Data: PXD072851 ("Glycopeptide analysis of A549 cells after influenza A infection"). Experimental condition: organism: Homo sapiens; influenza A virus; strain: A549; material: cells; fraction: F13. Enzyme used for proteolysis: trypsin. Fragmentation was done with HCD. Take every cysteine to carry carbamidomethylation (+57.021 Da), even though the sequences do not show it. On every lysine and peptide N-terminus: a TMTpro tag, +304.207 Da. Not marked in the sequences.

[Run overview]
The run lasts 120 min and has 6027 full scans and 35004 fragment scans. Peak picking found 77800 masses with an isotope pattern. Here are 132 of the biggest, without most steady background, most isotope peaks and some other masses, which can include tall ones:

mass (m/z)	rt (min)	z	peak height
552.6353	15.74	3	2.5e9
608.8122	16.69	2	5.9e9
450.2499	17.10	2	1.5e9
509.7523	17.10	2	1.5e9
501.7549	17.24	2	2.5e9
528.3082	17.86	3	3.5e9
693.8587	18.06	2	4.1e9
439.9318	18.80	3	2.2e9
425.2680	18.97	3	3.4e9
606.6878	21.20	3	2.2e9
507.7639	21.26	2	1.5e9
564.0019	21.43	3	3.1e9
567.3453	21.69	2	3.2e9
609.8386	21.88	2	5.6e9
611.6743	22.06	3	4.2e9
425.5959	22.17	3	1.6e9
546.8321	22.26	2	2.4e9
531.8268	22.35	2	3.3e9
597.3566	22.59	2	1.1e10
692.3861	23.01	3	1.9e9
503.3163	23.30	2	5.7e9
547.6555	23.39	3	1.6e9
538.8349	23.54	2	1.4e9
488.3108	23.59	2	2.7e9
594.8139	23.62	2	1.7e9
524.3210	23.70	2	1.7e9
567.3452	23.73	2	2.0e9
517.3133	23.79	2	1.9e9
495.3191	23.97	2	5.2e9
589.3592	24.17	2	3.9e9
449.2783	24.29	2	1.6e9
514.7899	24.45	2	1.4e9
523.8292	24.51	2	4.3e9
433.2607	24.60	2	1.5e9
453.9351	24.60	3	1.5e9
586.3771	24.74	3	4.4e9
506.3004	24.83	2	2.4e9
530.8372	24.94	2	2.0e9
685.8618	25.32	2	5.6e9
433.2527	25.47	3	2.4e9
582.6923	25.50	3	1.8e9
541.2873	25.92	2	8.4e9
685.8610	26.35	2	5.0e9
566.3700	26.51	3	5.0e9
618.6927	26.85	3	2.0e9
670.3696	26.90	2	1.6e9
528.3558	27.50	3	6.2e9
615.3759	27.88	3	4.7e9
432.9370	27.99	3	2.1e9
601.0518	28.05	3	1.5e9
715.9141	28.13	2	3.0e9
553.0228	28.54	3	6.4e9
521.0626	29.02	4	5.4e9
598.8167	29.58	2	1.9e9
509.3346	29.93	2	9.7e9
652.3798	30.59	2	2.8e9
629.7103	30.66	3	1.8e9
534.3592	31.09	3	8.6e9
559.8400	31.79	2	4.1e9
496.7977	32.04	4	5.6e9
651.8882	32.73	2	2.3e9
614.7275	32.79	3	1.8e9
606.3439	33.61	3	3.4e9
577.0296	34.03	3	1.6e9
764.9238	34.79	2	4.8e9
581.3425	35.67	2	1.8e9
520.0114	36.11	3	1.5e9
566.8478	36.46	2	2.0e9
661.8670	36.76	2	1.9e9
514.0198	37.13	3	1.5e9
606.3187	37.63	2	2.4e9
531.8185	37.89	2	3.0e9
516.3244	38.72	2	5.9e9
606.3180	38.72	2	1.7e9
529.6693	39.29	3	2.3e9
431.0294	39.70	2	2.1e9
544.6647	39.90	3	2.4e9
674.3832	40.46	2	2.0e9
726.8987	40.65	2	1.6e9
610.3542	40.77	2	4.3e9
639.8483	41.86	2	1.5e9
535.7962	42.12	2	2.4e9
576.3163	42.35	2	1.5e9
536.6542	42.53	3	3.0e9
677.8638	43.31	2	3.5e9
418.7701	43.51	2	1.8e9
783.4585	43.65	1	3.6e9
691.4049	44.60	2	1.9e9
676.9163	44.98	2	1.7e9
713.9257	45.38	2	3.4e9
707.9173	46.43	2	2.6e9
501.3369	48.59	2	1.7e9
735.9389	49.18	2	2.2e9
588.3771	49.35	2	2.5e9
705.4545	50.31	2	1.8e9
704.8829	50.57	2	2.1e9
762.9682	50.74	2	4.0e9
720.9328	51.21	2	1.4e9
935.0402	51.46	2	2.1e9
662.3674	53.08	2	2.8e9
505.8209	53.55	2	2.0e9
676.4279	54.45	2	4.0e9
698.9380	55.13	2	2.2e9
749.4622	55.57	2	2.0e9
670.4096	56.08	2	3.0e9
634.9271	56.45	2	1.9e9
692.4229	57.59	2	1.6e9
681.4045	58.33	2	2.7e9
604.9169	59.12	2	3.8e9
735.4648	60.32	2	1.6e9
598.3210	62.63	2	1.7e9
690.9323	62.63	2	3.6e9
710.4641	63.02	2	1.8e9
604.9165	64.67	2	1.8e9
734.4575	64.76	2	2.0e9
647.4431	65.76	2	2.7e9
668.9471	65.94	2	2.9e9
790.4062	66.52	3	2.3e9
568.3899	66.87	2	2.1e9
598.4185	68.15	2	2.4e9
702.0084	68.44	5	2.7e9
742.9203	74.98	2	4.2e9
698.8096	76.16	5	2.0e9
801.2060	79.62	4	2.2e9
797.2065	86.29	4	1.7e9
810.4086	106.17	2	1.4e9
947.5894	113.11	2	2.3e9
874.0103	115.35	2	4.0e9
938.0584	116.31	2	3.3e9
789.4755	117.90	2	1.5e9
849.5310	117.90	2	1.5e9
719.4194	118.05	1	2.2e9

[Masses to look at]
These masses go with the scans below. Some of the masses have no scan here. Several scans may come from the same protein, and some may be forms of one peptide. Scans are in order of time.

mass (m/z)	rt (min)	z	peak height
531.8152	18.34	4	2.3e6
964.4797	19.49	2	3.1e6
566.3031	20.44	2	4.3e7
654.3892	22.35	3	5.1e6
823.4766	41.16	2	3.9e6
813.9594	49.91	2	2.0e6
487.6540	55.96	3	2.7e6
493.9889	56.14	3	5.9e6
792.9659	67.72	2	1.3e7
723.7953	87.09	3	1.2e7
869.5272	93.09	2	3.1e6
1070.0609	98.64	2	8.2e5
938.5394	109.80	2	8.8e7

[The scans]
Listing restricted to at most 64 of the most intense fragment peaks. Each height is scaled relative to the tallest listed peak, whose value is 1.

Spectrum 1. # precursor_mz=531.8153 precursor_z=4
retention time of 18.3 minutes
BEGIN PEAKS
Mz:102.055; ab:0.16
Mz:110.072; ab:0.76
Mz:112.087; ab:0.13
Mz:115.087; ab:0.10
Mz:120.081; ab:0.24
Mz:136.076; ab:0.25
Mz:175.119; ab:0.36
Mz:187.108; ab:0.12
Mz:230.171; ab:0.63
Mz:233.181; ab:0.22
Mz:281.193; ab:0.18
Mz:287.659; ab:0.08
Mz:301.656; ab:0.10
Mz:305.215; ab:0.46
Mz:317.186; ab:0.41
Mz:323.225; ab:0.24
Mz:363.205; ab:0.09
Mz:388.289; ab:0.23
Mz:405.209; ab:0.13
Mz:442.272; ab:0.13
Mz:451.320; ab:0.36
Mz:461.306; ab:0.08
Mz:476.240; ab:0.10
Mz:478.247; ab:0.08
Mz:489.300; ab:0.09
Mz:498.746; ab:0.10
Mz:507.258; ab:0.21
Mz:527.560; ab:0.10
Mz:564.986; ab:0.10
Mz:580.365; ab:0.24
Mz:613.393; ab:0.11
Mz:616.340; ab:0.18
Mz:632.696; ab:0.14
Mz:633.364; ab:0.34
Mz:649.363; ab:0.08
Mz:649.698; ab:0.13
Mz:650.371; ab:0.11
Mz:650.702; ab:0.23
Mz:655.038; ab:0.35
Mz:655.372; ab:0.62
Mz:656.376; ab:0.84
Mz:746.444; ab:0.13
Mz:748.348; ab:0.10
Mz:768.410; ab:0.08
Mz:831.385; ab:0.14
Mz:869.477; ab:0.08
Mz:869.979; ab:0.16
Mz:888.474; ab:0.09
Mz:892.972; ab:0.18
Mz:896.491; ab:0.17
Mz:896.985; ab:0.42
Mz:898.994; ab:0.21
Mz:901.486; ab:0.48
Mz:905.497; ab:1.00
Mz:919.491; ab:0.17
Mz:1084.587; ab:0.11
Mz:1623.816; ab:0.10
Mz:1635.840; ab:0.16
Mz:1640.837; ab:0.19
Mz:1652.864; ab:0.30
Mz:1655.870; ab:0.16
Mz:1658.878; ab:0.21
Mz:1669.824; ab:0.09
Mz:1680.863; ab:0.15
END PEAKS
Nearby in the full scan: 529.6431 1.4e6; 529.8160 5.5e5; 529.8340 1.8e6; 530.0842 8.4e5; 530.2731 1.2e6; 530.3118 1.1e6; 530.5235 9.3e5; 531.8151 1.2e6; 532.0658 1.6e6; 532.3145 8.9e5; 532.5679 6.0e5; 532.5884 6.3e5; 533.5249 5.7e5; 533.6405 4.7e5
Explained peaks: imm E = 102.055, imm H = 110.072, imm R-NH3 = 112.087, intact tag = 305.215, b3++ = 317.186, y1 = 451.320, b6-NH3++ = 498.746, b6++ = 507.258, precursor-NH3++++ = 527.560, y2 = 580.365, y5++ = 613.393, b3-NH3 = 616.340, b3 = 633.364, y7++ = 746.444
Peptide call: GRDHENVKEK
Assignment confidence: 0.99
Lower-ranked matches: none found
From: Peptidyl-prolyl cis-trans isomerase G (PPIG, Q13427)

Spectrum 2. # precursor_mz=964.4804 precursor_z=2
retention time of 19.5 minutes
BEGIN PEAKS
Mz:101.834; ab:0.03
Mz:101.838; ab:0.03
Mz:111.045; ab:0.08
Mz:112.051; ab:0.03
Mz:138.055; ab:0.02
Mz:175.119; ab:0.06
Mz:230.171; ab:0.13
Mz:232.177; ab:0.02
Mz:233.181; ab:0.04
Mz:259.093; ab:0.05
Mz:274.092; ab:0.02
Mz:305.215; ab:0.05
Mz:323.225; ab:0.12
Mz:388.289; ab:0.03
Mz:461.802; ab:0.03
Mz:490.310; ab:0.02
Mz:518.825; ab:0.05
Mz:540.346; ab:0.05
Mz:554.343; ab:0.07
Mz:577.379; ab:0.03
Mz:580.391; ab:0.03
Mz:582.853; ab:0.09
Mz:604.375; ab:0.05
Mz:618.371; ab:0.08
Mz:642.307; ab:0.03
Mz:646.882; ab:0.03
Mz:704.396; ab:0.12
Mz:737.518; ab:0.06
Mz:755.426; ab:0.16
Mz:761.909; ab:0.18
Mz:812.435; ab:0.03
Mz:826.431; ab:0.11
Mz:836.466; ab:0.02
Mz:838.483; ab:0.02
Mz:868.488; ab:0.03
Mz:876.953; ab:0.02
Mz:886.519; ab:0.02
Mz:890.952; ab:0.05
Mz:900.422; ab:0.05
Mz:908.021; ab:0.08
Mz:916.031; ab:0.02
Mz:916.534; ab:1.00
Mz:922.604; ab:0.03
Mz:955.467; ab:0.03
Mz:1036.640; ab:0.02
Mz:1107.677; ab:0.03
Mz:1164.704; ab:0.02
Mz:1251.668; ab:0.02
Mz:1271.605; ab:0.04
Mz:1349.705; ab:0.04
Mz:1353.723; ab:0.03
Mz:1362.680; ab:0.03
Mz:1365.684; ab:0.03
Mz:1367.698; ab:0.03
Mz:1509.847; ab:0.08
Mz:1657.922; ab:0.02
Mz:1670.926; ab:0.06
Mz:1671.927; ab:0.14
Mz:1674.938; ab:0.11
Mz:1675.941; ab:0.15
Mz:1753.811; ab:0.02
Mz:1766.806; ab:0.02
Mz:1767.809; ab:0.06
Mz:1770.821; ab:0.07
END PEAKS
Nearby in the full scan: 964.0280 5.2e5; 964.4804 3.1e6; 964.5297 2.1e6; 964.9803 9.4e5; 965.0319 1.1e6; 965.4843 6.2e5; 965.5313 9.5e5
Explained peaks: y2-H2O = 259.093, intact tag = 305.215, b7++ = 582.853, b8++ = 618.371, b9++ = 646.882, b10++ = 704.396, b1 = 737.518, b11++ = 761.909, b12++ = 826.431, b13++ = 890.952, b3 = 922.604, precursor-H2O++ = 955.467, b5 = 1036.640, b6 = 1107.677, b7 = 1164.704
Peptide call: KGQGGAGAGDDEEE
Assignment confidence: 0.99
Lower-ranked matches: none found
From: Small ribosomal subunit protein uS4 (RPS9, P46781)

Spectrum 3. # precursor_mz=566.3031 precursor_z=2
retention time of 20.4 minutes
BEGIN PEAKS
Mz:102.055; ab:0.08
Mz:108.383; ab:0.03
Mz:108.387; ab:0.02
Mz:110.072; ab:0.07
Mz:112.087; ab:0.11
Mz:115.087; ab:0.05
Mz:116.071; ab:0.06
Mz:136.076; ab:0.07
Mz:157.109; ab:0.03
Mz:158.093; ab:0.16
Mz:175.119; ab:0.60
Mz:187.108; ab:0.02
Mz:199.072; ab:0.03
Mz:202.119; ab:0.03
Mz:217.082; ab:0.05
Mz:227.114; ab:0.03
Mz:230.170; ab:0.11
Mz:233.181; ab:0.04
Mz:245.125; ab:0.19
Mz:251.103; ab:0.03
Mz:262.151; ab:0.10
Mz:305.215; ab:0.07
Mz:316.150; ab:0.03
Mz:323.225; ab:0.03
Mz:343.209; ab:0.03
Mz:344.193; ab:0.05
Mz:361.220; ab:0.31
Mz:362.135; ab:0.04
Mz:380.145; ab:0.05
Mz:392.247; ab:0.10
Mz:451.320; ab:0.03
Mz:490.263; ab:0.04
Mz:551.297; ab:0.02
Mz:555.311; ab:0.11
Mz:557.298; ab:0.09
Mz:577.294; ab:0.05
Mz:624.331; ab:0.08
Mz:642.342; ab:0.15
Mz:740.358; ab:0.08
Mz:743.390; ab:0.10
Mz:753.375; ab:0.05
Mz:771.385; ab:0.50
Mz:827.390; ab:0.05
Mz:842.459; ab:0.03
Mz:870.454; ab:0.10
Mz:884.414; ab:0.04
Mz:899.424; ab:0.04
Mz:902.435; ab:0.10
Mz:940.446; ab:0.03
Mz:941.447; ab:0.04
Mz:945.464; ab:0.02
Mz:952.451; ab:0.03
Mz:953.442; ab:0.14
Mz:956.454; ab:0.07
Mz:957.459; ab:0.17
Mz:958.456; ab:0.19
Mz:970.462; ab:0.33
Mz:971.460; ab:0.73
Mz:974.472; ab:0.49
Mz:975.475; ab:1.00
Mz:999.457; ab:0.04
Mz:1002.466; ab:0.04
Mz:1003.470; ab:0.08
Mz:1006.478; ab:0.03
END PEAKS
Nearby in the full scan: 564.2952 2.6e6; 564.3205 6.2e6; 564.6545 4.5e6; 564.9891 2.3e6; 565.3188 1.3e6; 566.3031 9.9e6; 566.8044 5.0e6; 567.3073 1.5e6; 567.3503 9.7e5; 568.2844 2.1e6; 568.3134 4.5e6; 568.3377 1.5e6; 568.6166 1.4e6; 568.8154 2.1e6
Explained peaks: imm E = 102.055, imm R-NH3 = 112.087, imm Y = 136.076, y1-H2O = 157.109, y1-NH3 = 158.093, y1 = 175.119, y2-NH3 = 245.125, y2 = 262.151, intact tag = 305.215, int. SEV = 316.150, y3-H2O = 343.209, y3-NH3 = 344.193, y3 = 361.220, int. YSE-H2O = 362.135, int. YSE = 380.145, b1 = 392.247, y4 = 490.263, b2 = 555.311, precursor-H2O++ = 557.298, y5 = 577.294, b3-H2O = 624.331, b3 = 642.342, y6 = 740.358, a4 = 743.390, b4-H2O = 753.375, b4 = 771.385, a5 = 842.459, b5 = 870.454
Peptide call: SYSEVSR
Assignment confidence: 0.99
Lower-ranked matches: none found
From: Starch-binding domain-containing protein 1 (STBD1, O95210)

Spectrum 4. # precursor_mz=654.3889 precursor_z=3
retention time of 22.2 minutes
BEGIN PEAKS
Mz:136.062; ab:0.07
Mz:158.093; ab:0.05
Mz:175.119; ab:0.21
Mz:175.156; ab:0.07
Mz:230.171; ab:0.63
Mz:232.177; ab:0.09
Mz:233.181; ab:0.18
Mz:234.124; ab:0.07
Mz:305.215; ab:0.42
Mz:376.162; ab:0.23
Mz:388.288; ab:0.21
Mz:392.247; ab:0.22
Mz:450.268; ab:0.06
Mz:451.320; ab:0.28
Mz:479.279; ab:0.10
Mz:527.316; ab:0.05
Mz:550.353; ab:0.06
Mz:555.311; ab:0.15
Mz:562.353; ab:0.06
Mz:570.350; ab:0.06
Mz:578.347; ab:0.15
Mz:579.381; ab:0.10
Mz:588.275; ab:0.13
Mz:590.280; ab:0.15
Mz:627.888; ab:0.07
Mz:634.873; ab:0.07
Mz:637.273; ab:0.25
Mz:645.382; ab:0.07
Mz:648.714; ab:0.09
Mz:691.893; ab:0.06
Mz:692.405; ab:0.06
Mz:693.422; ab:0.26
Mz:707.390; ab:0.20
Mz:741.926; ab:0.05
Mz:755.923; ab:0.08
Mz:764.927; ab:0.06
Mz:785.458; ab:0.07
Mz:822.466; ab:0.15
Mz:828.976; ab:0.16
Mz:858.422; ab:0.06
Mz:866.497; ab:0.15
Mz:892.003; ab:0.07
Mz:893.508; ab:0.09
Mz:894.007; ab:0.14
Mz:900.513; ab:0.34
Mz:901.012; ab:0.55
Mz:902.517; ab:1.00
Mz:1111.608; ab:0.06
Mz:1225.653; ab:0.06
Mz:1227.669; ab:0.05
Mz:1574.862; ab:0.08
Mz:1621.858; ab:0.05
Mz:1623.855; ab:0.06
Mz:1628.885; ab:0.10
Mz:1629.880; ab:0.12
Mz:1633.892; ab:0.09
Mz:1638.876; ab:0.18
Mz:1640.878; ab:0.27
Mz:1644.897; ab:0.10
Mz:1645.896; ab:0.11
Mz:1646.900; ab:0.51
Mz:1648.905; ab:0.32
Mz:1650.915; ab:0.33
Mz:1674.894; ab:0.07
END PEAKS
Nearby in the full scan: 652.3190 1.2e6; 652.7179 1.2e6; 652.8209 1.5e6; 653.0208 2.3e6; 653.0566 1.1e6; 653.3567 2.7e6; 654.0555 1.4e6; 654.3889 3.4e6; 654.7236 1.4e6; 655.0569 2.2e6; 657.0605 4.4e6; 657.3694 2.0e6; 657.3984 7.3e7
Explained peaks: intact tag = 305.215, b1 = 392.247, y1 = 451.320, b2 = 479.279, a3 = 550.353, y2-NH3 = 562.353, b5++ = 570.350, b3 = 578.347, y2 = 579.381, y5++ = 627.888, b6++ = 634.873, precursor-NH3+++ = 648.714, b7++ = 691.893, y6++ = 692.405, y3 = 693.422, b4 = 707.390, b8++ = 755.923, y8++ = 785.458, y4 = 822.466
Peptide call: SSVEKENQK
Assignment confidence: 0.99
Lower-ranked matches: none found
From: Peptidyl-prolyl cis-trans isomerase G (PPIG, Q13427)

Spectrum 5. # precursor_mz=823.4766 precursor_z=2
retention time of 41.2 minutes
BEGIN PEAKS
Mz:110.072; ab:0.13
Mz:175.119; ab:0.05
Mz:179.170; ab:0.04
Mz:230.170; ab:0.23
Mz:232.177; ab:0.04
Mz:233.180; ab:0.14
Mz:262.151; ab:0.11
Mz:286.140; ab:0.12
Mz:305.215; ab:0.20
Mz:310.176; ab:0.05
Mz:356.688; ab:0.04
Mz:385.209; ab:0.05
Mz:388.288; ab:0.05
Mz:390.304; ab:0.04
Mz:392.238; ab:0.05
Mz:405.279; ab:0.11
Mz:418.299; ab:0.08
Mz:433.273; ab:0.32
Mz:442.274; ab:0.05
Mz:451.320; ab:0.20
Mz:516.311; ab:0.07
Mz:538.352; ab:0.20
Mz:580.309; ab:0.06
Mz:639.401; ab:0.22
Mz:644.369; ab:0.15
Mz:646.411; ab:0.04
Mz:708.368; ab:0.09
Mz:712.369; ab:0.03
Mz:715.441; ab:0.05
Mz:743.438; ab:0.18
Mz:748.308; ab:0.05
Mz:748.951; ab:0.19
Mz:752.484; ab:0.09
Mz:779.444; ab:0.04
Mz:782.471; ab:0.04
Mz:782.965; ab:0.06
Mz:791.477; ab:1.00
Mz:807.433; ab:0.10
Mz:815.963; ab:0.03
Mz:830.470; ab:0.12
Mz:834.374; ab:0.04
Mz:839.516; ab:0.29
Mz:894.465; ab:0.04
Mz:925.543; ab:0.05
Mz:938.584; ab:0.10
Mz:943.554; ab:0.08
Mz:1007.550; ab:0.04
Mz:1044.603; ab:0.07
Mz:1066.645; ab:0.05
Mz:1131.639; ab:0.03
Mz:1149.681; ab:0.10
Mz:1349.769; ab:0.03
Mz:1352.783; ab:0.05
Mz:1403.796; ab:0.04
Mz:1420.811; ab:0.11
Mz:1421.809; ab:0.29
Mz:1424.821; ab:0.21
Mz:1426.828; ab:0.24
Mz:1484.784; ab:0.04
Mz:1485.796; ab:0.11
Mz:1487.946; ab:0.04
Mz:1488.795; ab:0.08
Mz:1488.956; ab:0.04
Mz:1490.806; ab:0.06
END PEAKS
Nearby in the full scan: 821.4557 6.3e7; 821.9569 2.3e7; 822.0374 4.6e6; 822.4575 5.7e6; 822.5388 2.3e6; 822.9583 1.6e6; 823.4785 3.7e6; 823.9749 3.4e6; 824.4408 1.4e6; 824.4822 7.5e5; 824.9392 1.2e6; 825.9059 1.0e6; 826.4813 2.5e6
Explained peaks: intact tag = 305.215, a1 = 405.279, b1 = 433.273, y1 = 451.320, b2-CH4SO = 516.311, y2 = 538.352, b2 = 580.309, y3 = 639.401, b3-CH4SO = 644.369, b3 = 708.368, b4-CH4SO = 743.438, y4 = 752.484, a4 = 779.444, precursor-CH4SO++ = 791.477, b4 = 807.433, b5-CH4SO = 830.470, y5 = 839.516, b5 = 894.465, y6 = 938.584, b6-CH4SO = 943.554, b6 = 1007.550, b7-CH4SO = 1044.603, y7 = 1066.645, b8-CH4SO = 1131.639, y8-CH4SO = 1149.681
Peptide call: QM(ox)QVSLTSK
Assignment confidence: 0.99
Lower-ranked matches: none found
From: Proteinase-activated receptor 2 (F2RL1, P55085)

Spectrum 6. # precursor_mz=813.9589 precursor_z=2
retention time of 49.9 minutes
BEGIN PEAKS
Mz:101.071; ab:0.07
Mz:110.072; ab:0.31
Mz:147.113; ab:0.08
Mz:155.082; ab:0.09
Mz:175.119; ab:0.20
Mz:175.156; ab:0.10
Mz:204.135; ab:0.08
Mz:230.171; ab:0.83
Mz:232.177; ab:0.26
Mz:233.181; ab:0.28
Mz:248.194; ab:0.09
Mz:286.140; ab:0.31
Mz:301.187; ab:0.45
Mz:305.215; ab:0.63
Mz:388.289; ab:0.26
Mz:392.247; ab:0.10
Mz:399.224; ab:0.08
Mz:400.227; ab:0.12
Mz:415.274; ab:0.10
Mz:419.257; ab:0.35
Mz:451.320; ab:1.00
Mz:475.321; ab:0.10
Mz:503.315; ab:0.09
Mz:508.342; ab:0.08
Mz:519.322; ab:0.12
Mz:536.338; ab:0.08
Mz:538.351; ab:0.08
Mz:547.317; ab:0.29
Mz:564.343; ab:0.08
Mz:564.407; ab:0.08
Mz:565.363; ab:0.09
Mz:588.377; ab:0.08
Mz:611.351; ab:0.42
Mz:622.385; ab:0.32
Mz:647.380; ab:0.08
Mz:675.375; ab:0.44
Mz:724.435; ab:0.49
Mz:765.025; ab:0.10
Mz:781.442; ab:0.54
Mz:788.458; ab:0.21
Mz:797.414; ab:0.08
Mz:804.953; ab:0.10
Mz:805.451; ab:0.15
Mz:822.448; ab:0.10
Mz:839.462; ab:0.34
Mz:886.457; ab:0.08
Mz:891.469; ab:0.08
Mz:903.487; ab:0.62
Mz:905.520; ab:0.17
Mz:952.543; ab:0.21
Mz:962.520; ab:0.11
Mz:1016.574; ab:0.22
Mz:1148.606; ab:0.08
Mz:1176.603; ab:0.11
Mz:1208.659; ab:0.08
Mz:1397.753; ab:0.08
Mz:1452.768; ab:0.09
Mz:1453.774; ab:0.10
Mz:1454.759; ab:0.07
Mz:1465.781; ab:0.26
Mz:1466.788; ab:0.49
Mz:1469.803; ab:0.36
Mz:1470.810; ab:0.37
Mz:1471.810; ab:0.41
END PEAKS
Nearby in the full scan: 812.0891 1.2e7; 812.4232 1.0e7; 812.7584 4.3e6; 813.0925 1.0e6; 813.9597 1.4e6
Explained peaks: imm Q = 101.071, intact tag = 305.215, b1 = 419.257, y1 = 451.320, a2 = 519.322, b2 = 547.317, y2 = 611.351, a3 = 647.380, b3 = 675.375, y3 = 724.435, b4 = 788.458, precursor-H2O++ = 804.953, precursor-NH3++ = 805.451, y4 = 839.462, b5-NH3 = 886.457, b5 = 903.487, y5 = 952.543, b6 = 1016.574, a7 = 1148.606, b7 = 1176.603, y7 = 1208.659
Peptide call: NQQLDLCK
Assignment confidence: 0.99
Lower-ranked matches: none found
From: Pituitary homeobox 1 (PITX1, P78337)

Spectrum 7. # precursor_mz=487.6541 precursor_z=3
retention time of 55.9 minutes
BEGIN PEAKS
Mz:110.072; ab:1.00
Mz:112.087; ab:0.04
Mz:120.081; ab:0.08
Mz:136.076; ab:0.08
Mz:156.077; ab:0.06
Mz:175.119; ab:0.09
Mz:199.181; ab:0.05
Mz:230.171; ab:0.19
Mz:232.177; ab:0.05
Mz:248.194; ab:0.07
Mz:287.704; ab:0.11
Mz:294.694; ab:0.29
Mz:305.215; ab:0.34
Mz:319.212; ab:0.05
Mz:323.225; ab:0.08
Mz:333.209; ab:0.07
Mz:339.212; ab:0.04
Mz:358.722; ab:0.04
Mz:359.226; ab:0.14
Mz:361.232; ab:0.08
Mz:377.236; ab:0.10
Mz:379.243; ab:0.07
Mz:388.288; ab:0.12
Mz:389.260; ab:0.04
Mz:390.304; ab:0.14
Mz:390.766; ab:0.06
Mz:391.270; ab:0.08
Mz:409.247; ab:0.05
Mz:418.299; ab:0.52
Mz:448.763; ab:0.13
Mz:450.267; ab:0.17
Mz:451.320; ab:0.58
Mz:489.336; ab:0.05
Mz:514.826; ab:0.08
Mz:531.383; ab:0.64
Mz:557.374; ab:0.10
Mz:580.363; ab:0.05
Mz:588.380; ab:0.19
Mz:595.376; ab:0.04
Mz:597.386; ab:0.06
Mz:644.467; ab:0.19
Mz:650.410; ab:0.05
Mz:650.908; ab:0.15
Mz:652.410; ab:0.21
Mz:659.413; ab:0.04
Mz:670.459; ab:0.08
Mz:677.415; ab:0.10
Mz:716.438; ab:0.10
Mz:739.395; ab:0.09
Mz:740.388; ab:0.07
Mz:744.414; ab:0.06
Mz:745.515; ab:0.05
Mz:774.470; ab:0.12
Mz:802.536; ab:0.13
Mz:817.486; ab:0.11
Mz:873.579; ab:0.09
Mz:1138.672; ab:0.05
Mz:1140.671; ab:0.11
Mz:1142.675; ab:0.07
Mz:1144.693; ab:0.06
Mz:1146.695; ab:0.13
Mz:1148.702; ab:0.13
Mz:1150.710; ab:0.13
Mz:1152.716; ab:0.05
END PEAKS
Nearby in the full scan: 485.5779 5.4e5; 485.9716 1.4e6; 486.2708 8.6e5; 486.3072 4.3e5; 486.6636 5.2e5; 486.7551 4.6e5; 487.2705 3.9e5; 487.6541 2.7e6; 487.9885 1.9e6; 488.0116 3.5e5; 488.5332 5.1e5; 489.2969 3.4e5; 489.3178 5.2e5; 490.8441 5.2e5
Explained peaks: imm H = 110.072, y2++ = 294.694, intact tag = 305.215, y4++ = 358.722, a1 = 390.304, y5++ = 409.247, b1 = 418.299, y1 = 451.320, b2 = 531.383, y2 = 588.380, b3 = 644.467, y3 = 659.413, y4 = 716.438, b4 = 745.515, b5 = 802.536, y5 = 817.486, b6 = 873.579
Peptide call: ILITGAHK
Assignment confidence: 0.99
Lower-ranked matches: none found
From: Glucosamine-6-phosphate deaminase 1 (GNPDA1, P46926) (or a close relative)

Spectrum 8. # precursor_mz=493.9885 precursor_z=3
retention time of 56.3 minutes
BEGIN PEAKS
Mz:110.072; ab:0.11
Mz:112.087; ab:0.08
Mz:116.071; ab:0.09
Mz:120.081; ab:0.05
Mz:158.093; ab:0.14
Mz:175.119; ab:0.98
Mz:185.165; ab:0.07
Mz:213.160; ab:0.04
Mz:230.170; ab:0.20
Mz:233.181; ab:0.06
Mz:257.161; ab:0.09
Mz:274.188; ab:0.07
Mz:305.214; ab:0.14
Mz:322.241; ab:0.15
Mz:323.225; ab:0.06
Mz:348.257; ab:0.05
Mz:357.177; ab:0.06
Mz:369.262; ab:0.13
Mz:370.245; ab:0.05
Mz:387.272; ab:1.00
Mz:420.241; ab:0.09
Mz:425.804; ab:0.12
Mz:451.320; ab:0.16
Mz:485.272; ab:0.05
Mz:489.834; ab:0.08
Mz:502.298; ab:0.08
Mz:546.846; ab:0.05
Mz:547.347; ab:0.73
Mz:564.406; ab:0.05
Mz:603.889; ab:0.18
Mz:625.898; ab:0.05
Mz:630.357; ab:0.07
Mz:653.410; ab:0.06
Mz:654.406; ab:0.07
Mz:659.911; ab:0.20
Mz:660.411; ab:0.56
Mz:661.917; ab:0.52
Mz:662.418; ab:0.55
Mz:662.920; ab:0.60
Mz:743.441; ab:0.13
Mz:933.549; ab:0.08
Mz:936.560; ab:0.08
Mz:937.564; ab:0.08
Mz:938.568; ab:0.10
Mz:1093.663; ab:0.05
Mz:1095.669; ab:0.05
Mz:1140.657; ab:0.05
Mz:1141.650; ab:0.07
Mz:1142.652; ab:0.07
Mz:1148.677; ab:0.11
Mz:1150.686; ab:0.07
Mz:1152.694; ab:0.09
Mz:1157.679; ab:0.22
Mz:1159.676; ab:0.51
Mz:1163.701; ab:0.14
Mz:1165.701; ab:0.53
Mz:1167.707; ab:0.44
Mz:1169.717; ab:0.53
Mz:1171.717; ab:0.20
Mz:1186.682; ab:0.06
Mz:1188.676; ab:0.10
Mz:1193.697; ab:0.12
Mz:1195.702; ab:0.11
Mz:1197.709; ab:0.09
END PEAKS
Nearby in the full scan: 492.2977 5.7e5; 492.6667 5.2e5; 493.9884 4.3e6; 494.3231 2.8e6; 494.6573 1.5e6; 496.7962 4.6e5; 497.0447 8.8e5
Explained peaks: imm R-NH3 = 112.087, y1-NH3 = 158.093, y1 = 175.119, y2-NH3 = 257.161, y2 = 274.188, intact tag = 305.214, int. LQD = 357.177, b1++ = 369.262, y3-NH3 = 370.245, y3 = 387.272, b2++ = 425.804, y4-NH3 = 485.272, b3++ = 489.834, y4 = 502.298, b4++ = 547.347, b5++ = 603.889, y5 = 630.357, y6 = 743.441
Peptide call: KLQDLVR
Assignment confidence: 0.50
Lower-ranked matches: KIQDIVR [0.50]
These differ only by I and L, which have the same mass.
From: Transcription initiation factor TFIID subunit 12 (TAF12, Q16514) (or a close relative)

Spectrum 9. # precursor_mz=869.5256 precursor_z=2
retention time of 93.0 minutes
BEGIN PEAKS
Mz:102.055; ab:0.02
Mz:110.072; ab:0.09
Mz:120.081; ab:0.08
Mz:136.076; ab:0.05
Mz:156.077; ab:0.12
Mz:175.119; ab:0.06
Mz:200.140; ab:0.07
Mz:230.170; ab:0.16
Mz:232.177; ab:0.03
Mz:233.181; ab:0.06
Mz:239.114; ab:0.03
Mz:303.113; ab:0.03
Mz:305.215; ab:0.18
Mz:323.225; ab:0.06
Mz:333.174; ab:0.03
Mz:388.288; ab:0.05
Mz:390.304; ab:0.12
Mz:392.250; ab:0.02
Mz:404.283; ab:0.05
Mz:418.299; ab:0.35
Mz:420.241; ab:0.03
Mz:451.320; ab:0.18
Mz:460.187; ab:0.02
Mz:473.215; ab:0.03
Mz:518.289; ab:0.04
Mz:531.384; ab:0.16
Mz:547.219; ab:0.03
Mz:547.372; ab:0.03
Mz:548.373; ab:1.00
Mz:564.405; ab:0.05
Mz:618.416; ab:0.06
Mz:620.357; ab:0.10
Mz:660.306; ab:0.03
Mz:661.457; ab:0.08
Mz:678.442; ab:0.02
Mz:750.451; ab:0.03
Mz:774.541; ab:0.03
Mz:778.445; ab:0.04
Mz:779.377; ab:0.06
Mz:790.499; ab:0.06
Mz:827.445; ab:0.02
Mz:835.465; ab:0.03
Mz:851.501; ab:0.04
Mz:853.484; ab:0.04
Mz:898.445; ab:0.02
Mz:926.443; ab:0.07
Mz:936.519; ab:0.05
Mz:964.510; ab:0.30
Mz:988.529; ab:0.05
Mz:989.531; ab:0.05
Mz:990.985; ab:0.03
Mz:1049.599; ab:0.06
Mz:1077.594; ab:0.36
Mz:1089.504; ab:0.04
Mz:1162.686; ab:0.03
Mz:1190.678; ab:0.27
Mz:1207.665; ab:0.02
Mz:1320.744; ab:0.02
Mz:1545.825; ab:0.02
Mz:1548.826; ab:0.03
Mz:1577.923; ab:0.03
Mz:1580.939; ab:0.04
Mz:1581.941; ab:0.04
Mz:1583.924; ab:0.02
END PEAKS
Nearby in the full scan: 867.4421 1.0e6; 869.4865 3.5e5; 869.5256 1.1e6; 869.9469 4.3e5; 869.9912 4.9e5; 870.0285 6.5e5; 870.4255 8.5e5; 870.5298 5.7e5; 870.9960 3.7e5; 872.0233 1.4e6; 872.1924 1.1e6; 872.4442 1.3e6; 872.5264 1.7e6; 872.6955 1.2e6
Explained peaks: imm E = 102.055, intact tag = 305.215, a1 = 390.304, b1 = 418.299, y1 = 451.320, int. CGEL = 460.187, b2 = 531.384, y2 = 548.373, b3 = 618.416, y3 = 661.457, a4 = 750.451, y4 = 774.541, b4 = 778.445, b5 = 835.465, a6 = 936.519, b6 = 964.510, a7 = 1049.599, b7 = 1077.594, a8 = 1162.686, b8 = 1190.678, y8 = 1207.665, y9 = 1320.744
Peptide call: ILSCGELIPK
Assignment confidence: 0.99
Lower-ranked matches: none found
From: Peptidyl-prolyl cis-trans isomerase G (PPIG, Q13427)

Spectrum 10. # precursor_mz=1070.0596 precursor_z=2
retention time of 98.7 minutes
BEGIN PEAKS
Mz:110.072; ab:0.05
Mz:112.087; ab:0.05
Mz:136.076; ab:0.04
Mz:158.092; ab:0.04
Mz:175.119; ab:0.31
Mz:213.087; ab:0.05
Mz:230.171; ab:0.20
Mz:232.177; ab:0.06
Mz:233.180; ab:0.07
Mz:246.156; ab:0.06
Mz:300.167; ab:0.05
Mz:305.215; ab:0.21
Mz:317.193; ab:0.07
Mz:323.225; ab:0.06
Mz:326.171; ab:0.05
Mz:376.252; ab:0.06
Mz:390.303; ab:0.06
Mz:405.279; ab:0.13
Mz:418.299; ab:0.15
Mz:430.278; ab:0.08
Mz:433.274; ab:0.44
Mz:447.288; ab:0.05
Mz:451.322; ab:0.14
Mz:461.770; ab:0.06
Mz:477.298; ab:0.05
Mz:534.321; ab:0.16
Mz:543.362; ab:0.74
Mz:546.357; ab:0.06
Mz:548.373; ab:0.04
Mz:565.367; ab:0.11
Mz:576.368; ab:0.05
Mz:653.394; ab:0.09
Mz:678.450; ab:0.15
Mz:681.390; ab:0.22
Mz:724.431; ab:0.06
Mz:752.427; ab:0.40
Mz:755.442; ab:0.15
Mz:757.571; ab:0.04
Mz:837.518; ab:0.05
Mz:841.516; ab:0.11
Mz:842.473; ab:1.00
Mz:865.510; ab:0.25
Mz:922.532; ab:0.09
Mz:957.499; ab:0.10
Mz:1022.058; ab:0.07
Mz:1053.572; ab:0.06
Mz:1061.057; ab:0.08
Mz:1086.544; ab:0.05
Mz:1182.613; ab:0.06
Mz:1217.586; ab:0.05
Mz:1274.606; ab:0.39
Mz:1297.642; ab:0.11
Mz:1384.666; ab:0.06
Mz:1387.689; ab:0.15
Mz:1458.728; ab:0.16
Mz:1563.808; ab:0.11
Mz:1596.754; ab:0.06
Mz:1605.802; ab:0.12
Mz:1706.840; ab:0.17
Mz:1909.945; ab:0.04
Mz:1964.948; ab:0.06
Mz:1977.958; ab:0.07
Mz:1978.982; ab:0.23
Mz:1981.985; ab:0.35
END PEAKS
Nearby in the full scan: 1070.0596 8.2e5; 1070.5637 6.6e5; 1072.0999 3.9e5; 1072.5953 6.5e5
Explained peaks: imm R-NH3 = 112.087, y1-NH3 = 158.092, y1 = 175.119, int. PD = 213.087, y2 = 246.156, y3-NH3 = 300.167, intact tag = 305.215, y3 = 317.193, int. PDL = 326.171, a1 = 405.279, y4 = 430.278, b1 = 433.274, b2 = 534.321, y5 = 543.362, a3 = 653.394, b3 = 681.390, a4 = 724.431, b4 = 752.427, y7 = 755.442, a5 = 837.518, y8 = 842.473, b5 = 865.510, b6 = 922.532, y9 = 957.499, b7 = 1053.572, precursor-H2O++ = 1061.057, y10 = 1086.544, b8 = 1182.613, y11 = 1217.586, y12 = 1274.606, b9 = 1297.642, b10 = 1384.666, y13 = 1387.689, y14 = 1458.728, b12 = 1596.754, y15 = 1605.802, y16 = 1706.840
Peptide call: QTFAIGMEDSPDLLAAR
Assignment confidence: 0.99
Lower-ranked matches: none found
From: Asparagine synthetase [glutamine-hydrolyzing] (ASNS, P08243)

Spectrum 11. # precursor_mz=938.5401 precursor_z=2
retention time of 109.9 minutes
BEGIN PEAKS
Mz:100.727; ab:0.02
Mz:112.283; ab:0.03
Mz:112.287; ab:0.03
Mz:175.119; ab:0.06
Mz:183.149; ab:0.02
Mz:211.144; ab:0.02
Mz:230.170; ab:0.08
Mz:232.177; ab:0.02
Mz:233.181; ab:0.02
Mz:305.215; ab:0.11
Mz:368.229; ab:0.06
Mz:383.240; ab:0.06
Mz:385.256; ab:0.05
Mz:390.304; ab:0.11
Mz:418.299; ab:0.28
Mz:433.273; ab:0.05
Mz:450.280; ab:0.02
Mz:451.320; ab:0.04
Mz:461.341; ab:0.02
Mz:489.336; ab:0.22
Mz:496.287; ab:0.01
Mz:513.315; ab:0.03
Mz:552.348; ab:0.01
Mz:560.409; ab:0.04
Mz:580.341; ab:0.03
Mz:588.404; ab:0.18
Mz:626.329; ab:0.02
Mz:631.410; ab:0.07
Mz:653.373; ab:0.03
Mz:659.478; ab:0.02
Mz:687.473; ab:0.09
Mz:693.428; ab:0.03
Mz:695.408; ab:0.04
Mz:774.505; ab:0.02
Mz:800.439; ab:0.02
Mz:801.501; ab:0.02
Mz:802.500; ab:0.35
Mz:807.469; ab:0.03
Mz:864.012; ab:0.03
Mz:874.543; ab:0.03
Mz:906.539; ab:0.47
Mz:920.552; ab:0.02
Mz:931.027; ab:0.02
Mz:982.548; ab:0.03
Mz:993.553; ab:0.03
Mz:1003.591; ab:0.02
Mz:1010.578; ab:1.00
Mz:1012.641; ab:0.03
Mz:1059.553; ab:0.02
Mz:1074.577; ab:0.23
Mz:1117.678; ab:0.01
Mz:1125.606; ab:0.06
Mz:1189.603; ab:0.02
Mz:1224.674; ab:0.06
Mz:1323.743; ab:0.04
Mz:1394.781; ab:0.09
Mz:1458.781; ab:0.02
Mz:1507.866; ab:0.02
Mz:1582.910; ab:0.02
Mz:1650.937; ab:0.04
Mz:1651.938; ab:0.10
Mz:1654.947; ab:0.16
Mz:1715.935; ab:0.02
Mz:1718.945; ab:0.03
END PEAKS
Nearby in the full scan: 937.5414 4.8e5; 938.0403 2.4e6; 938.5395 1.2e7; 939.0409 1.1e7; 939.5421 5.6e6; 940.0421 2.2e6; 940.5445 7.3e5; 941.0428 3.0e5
Explained peaks: y1 = 175.119, intact tag = 305.215, y3-NH3 = 368.229, y3 = 385.256, a1 = 390.304, b1 = 418.299, a2 = 461.341, b2 = 489.336, y4-NH3 = 496.287, y4 = 513.315, a3 = 560.409, b3 = 588.404, y6-CH4SO = 653.373, a4 = 659.478, b4 = 687.473, a5 = 774.505, y7-CH4SO = 800.439, b5 = 802.500, precursor-CH4SO++ = 906.539, y9-CH4SO = 1010.578, b7 = 1012.641, y9 = 1074.577, y10-CH4SO = 1125.606, y10 = 1189.603, y11-CH4SO = 1224.674, y12-CH4SO = 1323.743, y13-CH4SO = 1394.781, y13 = 1458.781
Peptide call: LAVVDPLFGM(ox)QPIR
Assignment confidence: 0.99
Lower-ranked matches: none found
From: Asparagine synthetase [glutamine-hydrolyzing] (ASNS, P08243)

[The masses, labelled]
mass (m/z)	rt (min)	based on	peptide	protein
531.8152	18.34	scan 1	GRDHENVKEK	PPIG
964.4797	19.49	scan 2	KGQGGAGAGDDEEE	RPS9
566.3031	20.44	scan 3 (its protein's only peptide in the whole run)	SYSEVSR	STBD1 (rests on one peptide)
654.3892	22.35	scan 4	SSVEKENQK	PPIG
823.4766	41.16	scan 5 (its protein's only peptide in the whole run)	QM(ox)QVSLTSK	F2RL1 (rests on one peptide)
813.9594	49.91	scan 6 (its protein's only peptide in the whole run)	NQQLDLCK	PITX1 (rests on one peptide)
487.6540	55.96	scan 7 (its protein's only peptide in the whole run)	ILITGAHK	GNPDA1 (or a close relative) (rests on one peptide)
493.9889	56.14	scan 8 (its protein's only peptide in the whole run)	KLQDLVR (I or L uncertain)	TAF12 (or a close relative) (rests on one peptide)
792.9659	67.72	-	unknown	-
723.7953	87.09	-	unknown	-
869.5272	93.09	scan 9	ILSCGELIPK	PPIG
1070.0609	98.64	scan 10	QTFAIGMEDSPDLLAAR	ASNS
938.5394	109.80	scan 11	LAVVDPLFGM(ox)QPIR	ASNS

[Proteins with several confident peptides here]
- Scans 1, 4 and 9: 3 peptides of Peptidyl-prolyl cis-trans isomerase G (PPIG, Q13427). These scans cover residues 171-180, 491-500 and 716-724 of its 754 residues.
- Scans 10 and 11: 2 peptides of Asparagine synthetase [glutamine-hydrolyzing] (ASNS, P08243). These scans cover residues 50-63 and 284-300 of its 561 residues.